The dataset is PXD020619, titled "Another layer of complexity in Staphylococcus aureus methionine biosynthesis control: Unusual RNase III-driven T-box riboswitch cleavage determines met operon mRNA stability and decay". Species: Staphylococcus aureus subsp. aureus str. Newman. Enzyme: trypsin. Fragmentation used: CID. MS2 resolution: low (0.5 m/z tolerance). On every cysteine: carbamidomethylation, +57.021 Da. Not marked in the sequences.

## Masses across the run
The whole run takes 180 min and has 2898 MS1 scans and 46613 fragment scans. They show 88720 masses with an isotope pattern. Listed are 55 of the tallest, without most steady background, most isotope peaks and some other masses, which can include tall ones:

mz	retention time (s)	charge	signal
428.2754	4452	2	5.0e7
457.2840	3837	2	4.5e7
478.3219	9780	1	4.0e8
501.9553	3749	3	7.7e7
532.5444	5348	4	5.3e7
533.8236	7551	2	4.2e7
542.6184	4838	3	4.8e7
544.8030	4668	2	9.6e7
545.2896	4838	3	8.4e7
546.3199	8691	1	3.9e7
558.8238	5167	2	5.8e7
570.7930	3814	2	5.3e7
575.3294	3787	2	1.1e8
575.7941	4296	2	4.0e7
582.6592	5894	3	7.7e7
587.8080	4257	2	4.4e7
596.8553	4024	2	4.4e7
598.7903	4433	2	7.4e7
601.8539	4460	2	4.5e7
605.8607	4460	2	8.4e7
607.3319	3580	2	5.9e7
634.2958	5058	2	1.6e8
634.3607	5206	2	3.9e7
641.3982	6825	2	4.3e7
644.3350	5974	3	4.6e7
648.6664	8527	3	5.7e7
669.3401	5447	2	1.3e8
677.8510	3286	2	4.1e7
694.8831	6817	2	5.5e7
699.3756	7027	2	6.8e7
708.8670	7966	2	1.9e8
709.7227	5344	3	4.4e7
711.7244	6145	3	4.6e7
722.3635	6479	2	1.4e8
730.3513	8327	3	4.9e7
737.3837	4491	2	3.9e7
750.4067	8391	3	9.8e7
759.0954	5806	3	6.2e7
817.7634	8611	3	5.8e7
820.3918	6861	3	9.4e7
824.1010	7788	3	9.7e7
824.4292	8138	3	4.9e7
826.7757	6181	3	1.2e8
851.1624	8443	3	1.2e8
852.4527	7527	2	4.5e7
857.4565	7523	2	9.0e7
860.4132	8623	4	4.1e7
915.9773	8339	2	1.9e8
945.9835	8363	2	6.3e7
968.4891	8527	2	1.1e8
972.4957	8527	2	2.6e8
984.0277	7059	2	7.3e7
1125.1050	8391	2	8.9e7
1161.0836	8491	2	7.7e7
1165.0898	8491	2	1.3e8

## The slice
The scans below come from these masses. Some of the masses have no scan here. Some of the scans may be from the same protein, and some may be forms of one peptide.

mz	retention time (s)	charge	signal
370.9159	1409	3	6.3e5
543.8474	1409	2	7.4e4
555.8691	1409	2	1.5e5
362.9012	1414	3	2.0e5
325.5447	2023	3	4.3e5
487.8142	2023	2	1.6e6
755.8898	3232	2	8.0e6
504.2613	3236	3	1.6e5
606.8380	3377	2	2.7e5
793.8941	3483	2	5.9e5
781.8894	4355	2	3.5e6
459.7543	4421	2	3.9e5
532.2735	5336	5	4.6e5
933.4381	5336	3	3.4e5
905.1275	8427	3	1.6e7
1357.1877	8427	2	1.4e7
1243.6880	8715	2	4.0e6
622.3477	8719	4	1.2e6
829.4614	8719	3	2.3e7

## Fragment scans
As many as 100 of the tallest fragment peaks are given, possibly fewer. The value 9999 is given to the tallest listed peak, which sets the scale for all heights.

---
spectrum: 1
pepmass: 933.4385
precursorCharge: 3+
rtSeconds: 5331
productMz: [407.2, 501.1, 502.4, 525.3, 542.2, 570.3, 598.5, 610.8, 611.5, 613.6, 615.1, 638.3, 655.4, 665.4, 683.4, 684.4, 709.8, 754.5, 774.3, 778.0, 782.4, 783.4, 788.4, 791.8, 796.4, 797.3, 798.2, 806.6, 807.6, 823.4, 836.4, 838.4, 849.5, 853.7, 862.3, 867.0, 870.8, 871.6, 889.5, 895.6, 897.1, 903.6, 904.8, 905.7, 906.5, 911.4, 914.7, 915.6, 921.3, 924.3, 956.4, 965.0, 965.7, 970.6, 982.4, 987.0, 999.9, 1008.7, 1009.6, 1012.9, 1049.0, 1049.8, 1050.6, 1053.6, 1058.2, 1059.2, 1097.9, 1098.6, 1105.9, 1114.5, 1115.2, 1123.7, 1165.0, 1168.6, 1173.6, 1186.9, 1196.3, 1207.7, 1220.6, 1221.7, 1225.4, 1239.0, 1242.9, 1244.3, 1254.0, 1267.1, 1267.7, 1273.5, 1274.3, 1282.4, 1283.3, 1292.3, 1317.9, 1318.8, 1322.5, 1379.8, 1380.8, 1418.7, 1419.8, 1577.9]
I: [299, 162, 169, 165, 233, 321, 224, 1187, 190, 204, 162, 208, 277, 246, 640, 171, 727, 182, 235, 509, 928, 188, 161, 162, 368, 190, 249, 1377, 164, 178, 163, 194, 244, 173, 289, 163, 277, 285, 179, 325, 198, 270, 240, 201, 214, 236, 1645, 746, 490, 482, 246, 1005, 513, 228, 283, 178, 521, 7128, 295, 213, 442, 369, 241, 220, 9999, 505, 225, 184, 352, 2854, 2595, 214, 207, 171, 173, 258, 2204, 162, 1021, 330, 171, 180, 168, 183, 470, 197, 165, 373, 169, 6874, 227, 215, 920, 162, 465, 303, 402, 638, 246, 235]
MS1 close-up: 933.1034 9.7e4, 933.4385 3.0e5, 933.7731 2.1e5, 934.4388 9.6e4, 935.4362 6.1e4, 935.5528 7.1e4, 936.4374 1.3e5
Assignments: [(407.2, "b(4)"), (570.3, "b(5)"), (683.4, "b(6)"), (684.4, "b(6) 13C"), (778.0, "y(13)++"), (782.4, "y(6) or b(7)"), (806.6, "y(14)++"), (911.4, "y(7)"), (914.7, "y(16)++"), (965.0, "y(17)++"), (970.6, "b(9)"), (1008.7, "y(18)++ or b(19)++"), (1058.2, "y(19)++"), (1114.5, "y(20)++ or y(9)-NH3"), (1196.3, "y(21)++"), (1282.4, "y(23)++"), (1317.9, "y(24)++")]
Best candidate: YAGDYIVSTSEGKPTPGYESTNM[+15.9949]WK via the M+1 peak
Match confidence: 85%
Source protein: Iron compound ABC transporter, iron compound-binding protein (NWMN_2185, A0A0H3KA04)

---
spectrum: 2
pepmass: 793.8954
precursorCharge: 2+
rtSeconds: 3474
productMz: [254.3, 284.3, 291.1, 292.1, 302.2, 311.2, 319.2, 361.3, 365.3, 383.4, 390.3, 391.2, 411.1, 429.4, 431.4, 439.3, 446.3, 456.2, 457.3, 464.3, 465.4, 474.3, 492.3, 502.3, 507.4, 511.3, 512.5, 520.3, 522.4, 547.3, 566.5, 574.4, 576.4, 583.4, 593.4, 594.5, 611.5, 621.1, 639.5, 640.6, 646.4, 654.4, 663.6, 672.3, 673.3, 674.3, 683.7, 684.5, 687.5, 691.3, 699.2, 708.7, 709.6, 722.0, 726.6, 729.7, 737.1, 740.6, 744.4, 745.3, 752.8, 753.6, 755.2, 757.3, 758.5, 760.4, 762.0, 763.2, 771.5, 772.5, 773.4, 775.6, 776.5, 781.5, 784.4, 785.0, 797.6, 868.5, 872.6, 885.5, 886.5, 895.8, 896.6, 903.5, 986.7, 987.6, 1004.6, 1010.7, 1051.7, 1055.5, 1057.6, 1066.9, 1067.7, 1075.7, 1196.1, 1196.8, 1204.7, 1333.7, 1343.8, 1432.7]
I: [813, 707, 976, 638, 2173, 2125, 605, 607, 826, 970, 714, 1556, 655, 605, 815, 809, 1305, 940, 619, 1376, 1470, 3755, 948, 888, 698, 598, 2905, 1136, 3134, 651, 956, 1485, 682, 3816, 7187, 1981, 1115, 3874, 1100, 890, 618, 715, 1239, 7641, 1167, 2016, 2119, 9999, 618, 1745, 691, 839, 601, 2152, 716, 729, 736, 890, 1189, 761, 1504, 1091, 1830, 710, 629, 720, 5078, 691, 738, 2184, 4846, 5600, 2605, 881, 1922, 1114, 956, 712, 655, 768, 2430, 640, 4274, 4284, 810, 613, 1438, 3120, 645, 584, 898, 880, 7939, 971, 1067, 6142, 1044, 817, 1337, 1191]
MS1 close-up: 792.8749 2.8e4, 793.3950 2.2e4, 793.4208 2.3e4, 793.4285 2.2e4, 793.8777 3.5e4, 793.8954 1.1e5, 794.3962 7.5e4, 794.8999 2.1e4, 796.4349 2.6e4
Assignments: [(254.3, "y(2)"), (365.3, "y(3)-H2O"), (383.4, "y(3)"), (391.2, "b(4)"), (492.3, "a(5)"), (502.3, "b(5)-H2O"), (512.5, "y(4)"), (520.3, "b(5)"), (583.4, "y(5)"), (672.3, "y(12)++"), (674.3, "b(7)-NH3"), (684.5, "y(6)"), (691.3, "b(7)"), (722.0, "y(13)++"), (772.5, "b(8)-H2O"), (773.4, "b(8)-NH3"), (785.0, "prec-H2O++"), (797.6, "y(7)"), (885.5, "b(9)-H2O"), (886.5, "b(9)-NH3"), (896.6, "y(8)"), (903.5, "b(9)"), (1004.6, "b(10)"), (1010.7, "y(9)"), (1057.6, "b(11)-H2O"), (1067.7, "y(10)"), (1075.7, "b(11)"), (1196.8, "y(11)"), (1204.7, "b(12)"), (1333.7, "b(13)"), (1343.8, "y(12)"), (1432.7, "b(14)")]
Best candidate: SGVM[+15.9949]EGNVITAEEVK[+8.0142]
Match confidence: 99%
Source protein: Large ribosomal subunit protein uL10 (rplJ, A6QEJ1)

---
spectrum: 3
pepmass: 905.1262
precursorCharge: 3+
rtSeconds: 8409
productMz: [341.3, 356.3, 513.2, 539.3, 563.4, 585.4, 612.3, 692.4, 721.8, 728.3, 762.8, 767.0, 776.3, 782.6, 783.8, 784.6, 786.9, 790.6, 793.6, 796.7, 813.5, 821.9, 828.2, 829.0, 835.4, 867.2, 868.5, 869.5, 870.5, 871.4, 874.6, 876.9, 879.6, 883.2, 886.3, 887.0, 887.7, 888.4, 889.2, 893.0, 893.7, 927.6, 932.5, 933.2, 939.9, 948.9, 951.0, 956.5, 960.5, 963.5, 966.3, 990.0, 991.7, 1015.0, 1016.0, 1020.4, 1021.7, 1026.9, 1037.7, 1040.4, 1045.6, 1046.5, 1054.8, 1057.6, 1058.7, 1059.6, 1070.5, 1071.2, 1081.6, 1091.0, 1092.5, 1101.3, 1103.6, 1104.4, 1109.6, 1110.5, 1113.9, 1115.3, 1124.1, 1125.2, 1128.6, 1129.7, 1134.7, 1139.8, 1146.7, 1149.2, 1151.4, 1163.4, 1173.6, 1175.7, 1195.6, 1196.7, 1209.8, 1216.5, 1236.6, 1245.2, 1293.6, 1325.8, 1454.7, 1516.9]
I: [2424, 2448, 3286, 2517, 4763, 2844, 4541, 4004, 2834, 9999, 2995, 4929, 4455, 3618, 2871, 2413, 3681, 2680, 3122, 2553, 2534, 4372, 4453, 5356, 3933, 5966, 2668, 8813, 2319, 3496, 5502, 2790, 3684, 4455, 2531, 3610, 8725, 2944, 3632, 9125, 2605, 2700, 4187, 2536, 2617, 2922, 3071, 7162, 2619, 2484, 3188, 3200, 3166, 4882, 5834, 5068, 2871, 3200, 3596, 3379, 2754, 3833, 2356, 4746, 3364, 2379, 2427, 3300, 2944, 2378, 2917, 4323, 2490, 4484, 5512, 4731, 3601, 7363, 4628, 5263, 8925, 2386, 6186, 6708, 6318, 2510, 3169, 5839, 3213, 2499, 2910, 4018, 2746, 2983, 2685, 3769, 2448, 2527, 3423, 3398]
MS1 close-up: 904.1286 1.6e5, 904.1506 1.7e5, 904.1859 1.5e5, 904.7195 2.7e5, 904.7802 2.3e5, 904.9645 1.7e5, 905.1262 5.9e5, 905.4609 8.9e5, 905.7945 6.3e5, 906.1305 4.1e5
Assignments: [(782.6, "y(8)"), (793.6, "b(16)++"), (829.0, "b(17)++"), (835.4, "y(18)++"), (869.5, "y(9)"), (870.5, "y(9) 13C"), (879.6, "b(18)++"), (932.5, "b(9)"), (956.5, "y(10)"), (1045.6, "b(10)"), (1057.6, "y(11)"), (1058.7, "y(11) 13C"), (1124.1, "b(23)++"), (1128.6, "y(12)"), (1129.7, "y(12) 13C"), (1146.7, "b(11)"), (1173.6, "b(24)++"), (1175.7, "a(12)"), (1236.6, "y(25)++"), (1293.6, "y(26)++")]
Best candidate: AGIEGLDEFLTGPTAIATSSEDAVAAAK[+8.0142]
Match confidence: 90%
Source protein: Large ribosomal subunit protein uL10 (rplJ, A6QEJ1)

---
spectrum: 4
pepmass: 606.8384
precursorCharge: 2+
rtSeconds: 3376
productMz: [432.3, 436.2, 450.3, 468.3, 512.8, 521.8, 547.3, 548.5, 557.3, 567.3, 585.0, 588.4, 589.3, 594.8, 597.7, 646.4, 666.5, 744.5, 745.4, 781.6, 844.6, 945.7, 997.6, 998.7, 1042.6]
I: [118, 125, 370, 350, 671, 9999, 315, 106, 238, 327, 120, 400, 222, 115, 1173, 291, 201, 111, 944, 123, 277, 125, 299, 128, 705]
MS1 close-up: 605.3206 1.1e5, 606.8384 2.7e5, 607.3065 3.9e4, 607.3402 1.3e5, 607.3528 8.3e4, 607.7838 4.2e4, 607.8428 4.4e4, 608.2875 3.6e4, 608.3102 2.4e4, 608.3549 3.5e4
Assignments: [(432.3, "y(3)"), (450.3, "b(5)-H2O"), (468.3, "b(5)"), (521.8, "y(9)++"), (547.3, "y(4)"), (548.5, "y(4) 13C"), (557.3, "y(10)++"), (567.3, "b(6)"), (597.7, "prec-H2O++"), (646.4, "y(5)"), (666.5, "b(7)"), (745.4, "y(6)"), (844.6, "y(7)"), (1042.6, "y(9)")]
Best candidate: VAPTVVVDYNK[+8.0142]
Match confidence: 99%
Source protein: Iron compound ABC transporter, iron compound-binding protein (NWMN_2185, A0A0H3KA04)

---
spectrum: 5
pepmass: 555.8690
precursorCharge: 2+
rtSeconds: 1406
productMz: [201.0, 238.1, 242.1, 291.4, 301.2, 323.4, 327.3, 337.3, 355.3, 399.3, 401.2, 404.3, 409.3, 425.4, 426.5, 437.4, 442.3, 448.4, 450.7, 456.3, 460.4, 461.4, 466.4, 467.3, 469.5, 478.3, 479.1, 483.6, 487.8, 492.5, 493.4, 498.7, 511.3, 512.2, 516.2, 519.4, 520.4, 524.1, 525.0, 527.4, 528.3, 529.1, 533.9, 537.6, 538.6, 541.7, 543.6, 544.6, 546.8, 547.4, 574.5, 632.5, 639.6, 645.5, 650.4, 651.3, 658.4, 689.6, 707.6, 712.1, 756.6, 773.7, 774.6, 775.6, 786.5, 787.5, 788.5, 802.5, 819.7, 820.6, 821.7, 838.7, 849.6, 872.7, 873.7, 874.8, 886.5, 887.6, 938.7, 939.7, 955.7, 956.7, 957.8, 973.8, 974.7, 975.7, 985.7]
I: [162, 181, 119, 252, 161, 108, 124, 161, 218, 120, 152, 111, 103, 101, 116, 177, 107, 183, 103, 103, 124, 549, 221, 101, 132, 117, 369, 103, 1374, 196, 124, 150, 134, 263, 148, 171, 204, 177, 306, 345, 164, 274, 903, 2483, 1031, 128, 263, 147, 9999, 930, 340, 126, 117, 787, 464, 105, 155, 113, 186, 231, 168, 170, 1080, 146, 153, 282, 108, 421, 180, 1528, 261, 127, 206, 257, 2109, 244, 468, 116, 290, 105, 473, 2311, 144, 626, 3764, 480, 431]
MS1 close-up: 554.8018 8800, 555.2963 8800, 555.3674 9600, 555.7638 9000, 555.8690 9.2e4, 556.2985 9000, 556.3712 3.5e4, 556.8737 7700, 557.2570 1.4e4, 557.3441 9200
Assignments: [(291.4, "y(2)"), (461.4, "y(4)"), (466.4, "b(4)"), (487.8, "y(9)++"), (520.4, "b(5)-NH3"), (546.8, "prec-H2O++"), (574.5, "y(5)"), (645.5, "y(6)"), (650.4, "b(6)"), (651.3, "b(6) 13C"), (774.6, "y(7)"), (775.6, "y(7) 13C"), (802.5, "b(8)-H2O"), (820.6, "b(8)"), (821.7, "b(8) 13C"), (873.7, "y(8)"), (874.8, "y(8) 13C"), (938.7, "b(9)-H2O"), (956.7, "b(9)"), (957.8, "b(9) 13C"), (974.7, "y(9)"), (975.7, "y(9) 13C")]
Best candidate: K[+8.0142]TVEALGLK[+8.0142]K[+8.0142]
Match confidence: 99%
Source protein: Large ribosomal subunit protein uL30 (rpmD, A6QJ74)

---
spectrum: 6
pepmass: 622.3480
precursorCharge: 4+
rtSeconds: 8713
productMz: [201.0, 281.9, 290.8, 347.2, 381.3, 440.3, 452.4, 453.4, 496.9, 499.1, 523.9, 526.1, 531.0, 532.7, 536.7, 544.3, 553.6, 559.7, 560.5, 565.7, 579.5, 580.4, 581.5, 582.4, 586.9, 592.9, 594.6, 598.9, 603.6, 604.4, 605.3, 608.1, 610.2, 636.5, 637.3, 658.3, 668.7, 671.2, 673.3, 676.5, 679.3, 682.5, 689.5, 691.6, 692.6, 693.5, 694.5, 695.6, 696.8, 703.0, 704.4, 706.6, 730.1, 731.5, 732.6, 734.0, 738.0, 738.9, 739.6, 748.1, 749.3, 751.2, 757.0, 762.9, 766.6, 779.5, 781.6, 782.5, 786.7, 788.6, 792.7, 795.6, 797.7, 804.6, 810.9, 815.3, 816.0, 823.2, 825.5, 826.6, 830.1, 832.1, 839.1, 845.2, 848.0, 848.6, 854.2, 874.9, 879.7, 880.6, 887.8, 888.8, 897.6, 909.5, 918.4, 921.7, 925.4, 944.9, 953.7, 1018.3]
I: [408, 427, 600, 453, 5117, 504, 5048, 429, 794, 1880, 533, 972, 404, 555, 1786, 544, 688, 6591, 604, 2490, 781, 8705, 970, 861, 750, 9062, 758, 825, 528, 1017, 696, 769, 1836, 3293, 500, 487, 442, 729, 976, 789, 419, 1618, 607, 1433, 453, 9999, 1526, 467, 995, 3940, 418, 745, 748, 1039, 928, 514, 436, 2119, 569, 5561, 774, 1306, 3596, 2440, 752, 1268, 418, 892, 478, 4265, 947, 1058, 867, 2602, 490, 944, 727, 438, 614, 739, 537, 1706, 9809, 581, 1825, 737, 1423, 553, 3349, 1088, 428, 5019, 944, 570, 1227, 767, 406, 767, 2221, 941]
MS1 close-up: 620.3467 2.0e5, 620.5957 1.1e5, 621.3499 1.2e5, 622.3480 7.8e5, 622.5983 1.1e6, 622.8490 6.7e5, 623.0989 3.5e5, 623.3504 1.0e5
Assignments: [(381.3, "y(3)"), (452.4, "y(4)"), (453.4, "y(4) 13C"), (580.4, "y(5)"), (581.5, "y(5) 13C"), (676.5, "y(6)-NH3"), (682.5, "b(14)-H2O++"), (691.6, "b(14)++"), (693.5, "y(6)"), (694.5, "y(6) 13C"), (738.9, "b(15)-H2O++"), (748.1, "b(15)++"), (762.9, "y(22)+++"), (779.5, "b(8)"), (792.7, "y(7)"), (795.6, "b(16)-H2O++"), (804.6, "b(16)++"), (839.1, "b(17)-H2O++"), (848.0, "b(17)++"), (879.7, "y(8)"), (880.6, "y(8) 13C"), (897.6, "b(18)++"), (1018.3, "b(20)++")]
Best candidate: TVGSLPSHDGLVSMLLSVLQAPVR[+10.0083]
Match confidence: 99%
Source protein: Large ribosomal subunit protein uL10 (rplJ, A6QEJ1)

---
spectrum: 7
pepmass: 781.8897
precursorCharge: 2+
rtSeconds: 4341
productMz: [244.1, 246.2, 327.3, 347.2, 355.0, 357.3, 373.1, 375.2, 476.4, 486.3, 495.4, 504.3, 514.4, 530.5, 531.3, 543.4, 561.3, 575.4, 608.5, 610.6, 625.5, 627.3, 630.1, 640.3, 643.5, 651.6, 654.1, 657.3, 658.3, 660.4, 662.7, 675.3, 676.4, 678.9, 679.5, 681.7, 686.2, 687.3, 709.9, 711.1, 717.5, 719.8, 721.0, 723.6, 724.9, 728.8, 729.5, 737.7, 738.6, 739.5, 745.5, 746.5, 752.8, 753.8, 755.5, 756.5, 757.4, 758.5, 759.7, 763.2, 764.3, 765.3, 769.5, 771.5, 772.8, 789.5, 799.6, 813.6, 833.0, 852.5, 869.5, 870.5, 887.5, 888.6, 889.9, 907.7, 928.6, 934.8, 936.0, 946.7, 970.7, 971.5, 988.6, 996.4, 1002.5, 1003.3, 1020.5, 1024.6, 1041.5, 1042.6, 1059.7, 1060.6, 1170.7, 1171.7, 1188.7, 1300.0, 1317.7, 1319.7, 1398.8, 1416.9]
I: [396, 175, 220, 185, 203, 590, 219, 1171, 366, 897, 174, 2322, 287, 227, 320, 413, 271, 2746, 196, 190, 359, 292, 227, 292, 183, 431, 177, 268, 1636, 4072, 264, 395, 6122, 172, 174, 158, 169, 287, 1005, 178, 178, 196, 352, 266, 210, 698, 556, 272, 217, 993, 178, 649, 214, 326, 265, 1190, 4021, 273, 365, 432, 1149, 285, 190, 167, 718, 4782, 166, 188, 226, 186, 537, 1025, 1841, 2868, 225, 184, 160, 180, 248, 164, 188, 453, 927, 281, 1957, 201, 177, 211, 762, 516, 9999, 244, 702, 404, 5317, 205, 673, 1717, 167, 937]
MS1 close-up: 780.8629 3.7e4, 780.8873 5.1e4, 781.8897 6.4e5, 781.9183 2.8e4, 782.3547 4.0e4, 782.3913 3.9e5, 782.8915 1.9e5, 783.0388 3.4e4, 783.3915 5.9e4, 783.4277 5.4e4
Relative to scan 2, the neutral mass is about 24.01 Da lighter. Shifted by that mass, divided by the ion's charge: that scan's y(12) to 1319.7, y(12)++ to 660.4, y(13)++ to 709.9.
Assignments: [(244.1, "b(3)"), (246.2, "y(2)"), (375.2, "b(4) or y(3)"), (476.4, "a(5)"), (486.3, "b(5)-H2O"), (504.3, "b(5) or y(4)"), (543.4, "b(6)-H2O"), (561.3, "b(6)"), (575.4, "y(5)"), (657.3, "b(7)-H2O"), (658.3, "b(7)-NH3"), (660.4, "y(12)++"), (675.3, "b(7)"), (676.4, "y(6)"), (709.9, "y(13)++"), (756.5, "b(8)-H2O"), (757.4, "b(8)-NH3"), (758.5, "b(8)-NH3 13C"), (789.5, "y(7)"), (869.5, "b(9)-H2O"), (870.5, "b(9)-NH3 or y(8)-H2O"), (887.5, "b(9)"), (888.6, "y(8)"), (971.5, "b(10)-NH3"), (988.6, "b(10)"), (1002.5, "y(9)"), (1059.7, "y(10)"), (1060.6, "y(10) 13C"), (1188.7, "y(11)"), (1317.7, "b(13)"), (1319.7, "y(12)"), (1416.9, "b(14)")]
Best candidate: SGVMEGNVITAEEVK
Match confidence: 99%
Source protein: Large ribosomal subunit protein uL10 (rplJ, A6QEJ1)

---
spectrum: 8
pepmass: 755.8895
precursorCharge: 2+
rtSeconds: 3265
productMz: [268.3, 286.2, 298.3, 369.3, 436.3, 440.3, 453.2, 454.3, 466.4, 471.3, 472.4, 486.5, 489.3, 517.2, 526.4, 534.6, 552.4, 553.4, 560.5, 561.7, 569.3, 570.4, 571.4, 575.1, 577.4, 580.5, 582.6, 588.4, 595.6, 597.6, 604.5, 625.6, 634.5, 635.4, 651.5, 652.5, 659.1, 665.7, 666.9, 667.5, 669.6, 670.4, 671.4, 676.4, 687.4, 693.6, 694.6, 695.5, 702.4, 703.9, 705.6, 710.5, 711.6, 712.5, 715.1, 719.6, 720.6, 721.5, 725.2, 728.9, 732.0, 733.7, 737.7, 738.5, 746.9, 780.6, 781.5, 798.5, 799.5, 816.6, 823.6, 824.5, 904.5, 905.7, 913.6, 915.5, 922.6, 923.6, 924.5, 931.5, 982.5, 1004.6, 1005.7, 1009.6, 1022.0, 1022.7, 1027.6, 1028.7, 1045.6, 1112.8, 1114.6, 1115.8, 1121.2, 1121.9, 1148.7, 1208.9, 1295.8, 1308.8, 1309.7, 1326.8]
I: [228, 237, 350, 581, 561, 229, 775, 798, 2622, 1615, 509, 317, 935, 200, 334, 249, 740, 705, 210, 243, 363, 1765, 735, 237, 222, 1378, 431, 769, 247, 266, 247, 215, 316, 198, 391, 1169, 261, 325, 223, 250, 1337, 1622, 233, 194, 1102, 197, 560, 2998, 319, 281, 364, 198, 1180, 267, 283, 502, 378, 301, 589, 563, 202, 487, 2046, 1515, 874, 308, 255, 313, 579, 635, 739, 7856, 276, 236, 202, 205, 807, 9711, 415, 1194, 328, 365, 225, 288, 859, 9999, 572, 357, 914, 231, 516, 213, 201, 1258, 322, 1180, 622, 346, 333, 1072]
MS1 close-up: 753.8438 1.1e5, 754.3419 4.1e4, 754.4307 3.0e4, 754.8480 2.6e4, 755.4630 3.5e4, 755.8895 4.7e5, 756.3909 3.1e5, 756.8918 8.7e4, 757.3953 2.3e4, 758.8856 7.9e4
Assignments: [(286.2, "b(3)-NH3"), (298.3, "y(2)"), (369.3, "y(3)"), (466.4, "y(4)"), (471.3, "b(5)-H2O"), (489.3, "b(5)"), (560.5, "a(6)"), (570.4, "b(6)-H2O"), (580.5, "y(5)"), (588.4, "b(6)"), (669.6, "b(7)-H2O"), (670.4, "b(7)-NH3"), (671.4, "b(7)-NH3 13C"), (687.4, "b(7)"), (695.5, "y(6)"), (746.9, "prec-H2O++"), (798.5, "b(8)-H2O"), (799.5, "b(8)-NH3"), (816.6, "b(8)"), (824.5, "y(7)"), (923.6, "y(8)"), (924.5, "y(8) 13C"), (931.5, "b(9)"), (1004.6, "y(9)-H2O"), (1022.7, "y(9)"), (1027.6, "b(10)-H2O"), (1028.7, "b(10)-H2O 13C"), (1045.6, "b(10)"), (1114.6, "a(11)"), (1121.9, "y(10)"), (1208.9, "y(11)"), (1295.8, "y(12)"), (1326.8, "b(13)")]
Best candidate: TNSSVVVEDNPAIR[+10.0083]
Match confidence: 99%
Source protein: Large ribosomal subunit protein uL30 (rpmD, A6QJ74)

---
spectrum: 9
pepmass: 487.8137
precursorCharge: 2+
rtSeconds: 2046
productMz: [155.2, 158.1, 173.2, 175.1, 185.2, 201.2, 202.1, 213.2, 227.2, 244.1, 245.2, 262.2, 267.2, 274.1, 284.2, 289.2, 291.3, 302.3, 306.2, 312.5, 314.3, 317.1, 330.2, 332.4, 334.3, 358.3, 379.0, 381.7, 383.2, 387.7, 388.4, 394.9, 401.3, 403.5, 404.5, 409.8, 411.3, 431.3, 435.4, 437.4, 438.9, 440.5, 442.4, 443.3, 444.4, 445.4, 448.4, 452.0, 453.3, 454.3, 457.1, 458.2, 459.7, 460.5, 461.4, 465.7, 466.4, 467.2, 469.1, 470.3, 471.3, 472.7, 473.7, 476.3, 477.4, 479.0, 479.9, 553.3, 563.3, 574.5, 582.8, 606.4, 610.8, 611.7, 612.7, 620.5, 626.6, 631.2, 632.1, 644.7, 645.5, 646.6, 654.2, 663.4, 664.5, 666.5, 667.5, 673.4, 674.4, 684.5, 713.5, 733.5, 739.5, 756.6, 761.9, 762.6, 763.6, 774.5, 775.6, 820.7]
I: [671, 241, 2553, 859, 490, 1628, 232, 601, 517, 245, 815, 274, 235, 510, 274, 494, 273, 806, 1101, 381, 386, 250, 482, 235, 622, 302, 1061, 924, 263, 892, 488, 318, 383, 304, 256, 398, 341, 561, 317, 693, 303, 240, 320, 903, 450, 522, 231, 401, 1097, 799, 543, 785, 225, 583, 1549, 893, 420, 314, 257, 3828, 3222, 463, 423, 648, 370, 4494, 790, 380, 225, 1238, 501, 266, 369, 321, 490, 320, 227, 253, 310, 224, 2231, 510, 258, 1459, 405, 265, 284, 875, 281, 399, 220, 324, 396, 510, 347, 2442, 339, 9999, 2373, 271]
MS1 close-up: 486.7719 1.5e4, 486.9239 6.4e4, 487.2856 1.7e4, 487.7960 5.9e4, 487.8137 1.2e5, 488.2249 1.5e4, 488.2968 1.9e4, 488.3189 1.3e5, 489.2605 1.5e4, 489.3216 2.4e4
Compared with scan 5, the neutral mass is about 136.11 Da lighter. Shared peaks include scan 5's y(2), y(4), y(5), y(6) and y(7). Shifted by that mass: scan 5's b(4) to 330.2 (b(3) here), b(8) to 684.5 (b(7) here).
Assignments: [(155.2, "y(1)"), (173.2, "a(2)"), (201.2, "b(2)"), (291.3, "y(2)"), (302.3, "a(3)"), (330.2, "b(3)"), (379.0, "y(7)-H2O++"), (383.2, "b(4)-H2O"), (387.7, "y(7)++"), (401.3, "b(4)"), (461.4, "y(4)"), (479.0, "prec-H2O++"), (553.3, "b(6)-H2O"), (574.5, "y(5)"), (645.5, "y(6)"), (646.6, "y(6) 13C"), (684.5, "b(7)"), (774.5, "y(7)"), (775.6, "y(7) 13C")]
Best candidate: TVEALGLK[+8.0142]K[+8.0142]
Match confidence: 99%
Source protein: Large ribosomal subunit protein uL30 (rpmD, A6QJ74)

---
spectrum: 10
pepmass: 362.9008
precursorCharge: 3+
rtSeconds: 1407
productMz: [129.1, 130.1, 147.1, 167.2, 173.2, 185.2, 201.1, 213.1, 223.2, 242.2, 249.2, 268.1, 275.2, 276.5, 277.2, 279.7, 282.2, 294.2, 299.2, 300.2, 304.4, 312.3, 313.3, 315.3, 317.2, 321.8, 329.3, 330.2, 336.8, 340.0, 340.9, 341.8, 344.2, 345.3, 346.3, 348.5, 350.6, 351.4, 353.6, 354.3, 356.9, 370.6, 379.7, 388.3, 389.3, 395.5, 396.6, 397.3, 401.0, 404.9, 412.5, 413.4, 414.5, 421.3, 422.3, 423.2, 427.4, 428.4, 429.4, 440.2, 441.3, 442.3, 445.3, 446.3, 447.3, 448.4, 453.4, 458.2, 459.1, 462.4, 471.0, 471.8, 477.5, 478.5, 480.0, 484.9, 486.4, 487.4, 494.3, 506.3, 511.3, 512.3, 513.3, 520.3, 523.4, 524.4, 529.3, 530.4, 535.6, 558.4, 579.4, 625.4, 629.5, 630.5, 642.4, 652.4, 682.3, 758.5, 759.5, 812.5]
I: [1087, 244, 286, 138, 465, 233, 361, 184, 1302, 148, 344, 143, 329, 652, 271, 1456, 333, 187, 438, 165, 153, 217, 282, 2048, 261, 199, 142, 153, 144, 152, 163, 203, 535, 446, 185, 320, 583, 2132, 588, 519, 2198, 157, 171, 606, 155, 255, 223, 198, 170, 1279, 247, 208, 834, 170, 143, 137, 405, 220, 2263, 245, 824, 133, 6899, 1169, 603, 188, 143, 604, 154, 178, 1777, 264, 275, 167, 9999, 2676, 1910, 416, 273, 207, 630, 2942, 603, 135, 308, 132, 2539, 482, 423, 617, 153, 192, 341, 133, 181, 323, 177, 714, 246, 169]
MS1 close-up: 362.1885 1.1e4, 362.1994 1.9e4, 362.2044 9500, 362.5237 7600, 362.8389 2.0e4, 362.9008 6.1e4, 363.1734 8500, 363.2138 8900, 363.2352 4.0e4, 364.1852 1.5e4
Assignments: [(129.1, "y(1)-H2O"), (147.1, "y(1)"), (223.2, "y(4)++"), (275.2, "y(2)"), (279.7, "y(5)++"), (315.3, "y(6)++"), (356.9, "prec-H2O+++"), (388.3, "y(3)"), (389.3, "y(3) 13C"), (427.4, "y(4)-H2O"), (429.4, "y(8)++"), (440.2, "b(4)-H2O"), (441.3, "b(4)-NH3"), (442.3, "b(4)-NH3 13C"), (445.3, "y(4)"), (446.3, "y(4) 13C"), (458.2, "b(4)"), (459.1, "b(4) 13C"), (471.0, "b(9)++ or y(9)-H2O++"), (480.0, "y(9)++"), (511.3, "b(5)-H2O"), (512.3, "b(5)-NH3"), (513.3, "b(5)-NH3 13C"), (529.3, "b(5)"), (530.4, "b(5) 13C"), (558.4, "y(5)"), (629.5, "y(6)"), (630.5, "y(6) 13C"), (758.5, "y(7)"), (759.5, "y(7) 13C")]
Best candidate: KTVEALGLKK
Match confidence: 99%
Source protein: Large ribosomal subunit protein uL30 (rpmD, A6QJ74)

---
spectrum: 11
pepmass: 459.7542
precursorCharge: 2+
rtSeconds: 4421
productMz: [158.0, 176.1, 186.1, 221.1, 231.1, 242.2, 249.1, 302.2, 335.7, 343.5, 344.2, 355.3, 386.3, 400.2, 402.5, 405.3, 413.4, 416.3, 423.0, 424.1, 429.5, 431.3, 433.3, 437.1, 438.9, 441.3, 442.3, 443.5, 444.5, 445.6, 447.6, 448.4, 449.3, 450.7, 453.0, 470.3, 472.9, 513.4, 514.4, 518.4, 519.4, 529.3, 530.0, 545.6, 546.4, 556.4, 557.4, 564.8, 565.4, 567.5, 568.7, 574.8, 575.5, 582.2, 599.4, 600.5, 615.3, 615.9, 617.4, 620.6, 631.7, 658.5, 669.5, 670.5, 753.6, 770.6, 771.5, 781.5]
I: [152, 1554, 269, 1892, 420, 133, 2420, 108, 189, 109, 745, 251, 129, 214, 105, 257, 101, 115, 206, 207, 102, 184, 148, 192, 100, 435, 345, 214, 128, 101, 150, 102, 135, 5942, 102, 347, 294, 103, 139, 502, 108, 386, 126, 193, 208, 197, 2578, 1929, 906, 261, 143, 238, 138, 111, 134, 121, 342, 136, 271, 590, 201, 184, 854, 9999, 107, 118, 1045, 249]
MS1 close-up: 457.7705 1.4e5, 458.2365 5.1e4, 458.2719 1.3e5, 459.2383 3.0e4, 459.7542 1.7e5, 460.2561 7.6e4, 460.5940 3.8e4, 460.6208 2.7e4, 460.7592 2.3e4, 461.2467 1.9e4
Assignments: [(221.1, "a(2)"), (231.1, "b(2)-H2O"), (249.1, "b(2)"), (344.2, "b(3)-H2O"), (355.3, "y(3)"), (450.7, "prec-H2O++"), (470.3, "y(4)"), (546.4, "b(5)-H2O"), (557.4, "y(5)"), (670.5, "y(6)"), (771.5, "y(7)")]
Best candidate: FTISDISK[+8.0142]
Match confidence: 99%
Source protein: HesA/MoeB(Molybdopterin biosynthesis)/ThiF family protein (NWMN_1530, A0A0H3K8V9)

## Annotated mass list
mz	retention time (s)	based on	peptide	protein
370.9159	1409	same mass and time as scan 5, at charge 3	K[+8.0142]TVEALGLK[+8.0142]K[+8.0142]	rpmD
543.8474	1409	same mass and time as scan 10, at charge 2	KTVEALGLKK	rpmD
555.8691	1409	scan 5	K[+8.0142]TVEALGLK[+8.0142]K[+8.0142]	rpmD
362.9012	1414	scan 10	KTVEALGLKK	rpmD
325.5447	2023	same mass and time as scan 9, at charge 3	TVEALGLK[+8.0142]K[+8.0142]	rpmD
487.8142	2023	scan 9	TVEALGLK[+8.0142]K[+8.0142]	rpmD
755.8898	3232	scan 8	TNSSVVVEDNPAIR[+10.0083]	rpmD
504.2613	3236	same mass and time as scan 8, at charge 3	TNSSVVVEDNPAIR[+10.0083]	rpmD
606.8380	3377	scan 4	VAPTVVVDYNK[+8.0142]	Iron compound ABC transporter, iron compound-binding protein (A0A0H3KA04)
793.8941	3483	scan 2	SGVM[+15.9949]EGNVITAEEVK[+8.0142]	rplJ
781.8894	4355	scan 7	SGVMEGNVITAEEVK	rplJ
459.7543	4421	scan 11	FTISDISK[+8.0142]	HesA/MoeB(Molybdopterin biosynthesis)/ThiF family protein (A0A0H3K8V9)
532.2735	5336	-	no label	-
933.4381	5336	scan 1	YAGDYIVSTSEGKPTPGYESTNM[+15.9949]WK via the M+1 peak	Iron compound ABC transporter, iron compound-binding protein (A0A0H3KA04)
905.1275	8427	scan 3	AGIEGLDEFLTGPTAIATSSEDAVAAAK[+8.0142]	rplJ
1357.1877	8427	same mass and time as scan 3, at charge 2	AGIEGLDEFLTGPTAIATSSEDAVAAAK[+8.0142]	rplJ
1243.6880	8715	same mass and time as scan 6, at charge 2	TVGSLPSHDGLVSMLLSVLQAPVR[+10.0083]	rplJ
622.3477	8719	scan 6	TVGSLPSHDGLVSMLLSVLQAPVR[+10.0083]	rplJ
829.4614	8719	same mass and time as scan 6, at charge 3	TVGSLPSHDGLVSMLLSVLQAPVR[+10.0083]	rplJ

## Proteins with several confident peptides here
- Scans 1 and 4: 2 peptides of Iron compound ABC transporter, iron compound-binding protein (NWMN_2185, A0A0H3KA04). These scans cover residues 122-132 and 236-260 of its 302 residues.
- Scans 2, 3, 6 and 7: 3 peptides of Large ribosomal subunit protein uL10 (rplJ, A6QEJ1). These scans cover residues 67-94 and 110-148 of its 166 residues.
- Scans 5, 8, 9 and 10: 3 peptides of Large ribosomal subunit protein uL30 (rpmD, A6QJ74). These scans cover residues 21-44 of its 59 residues.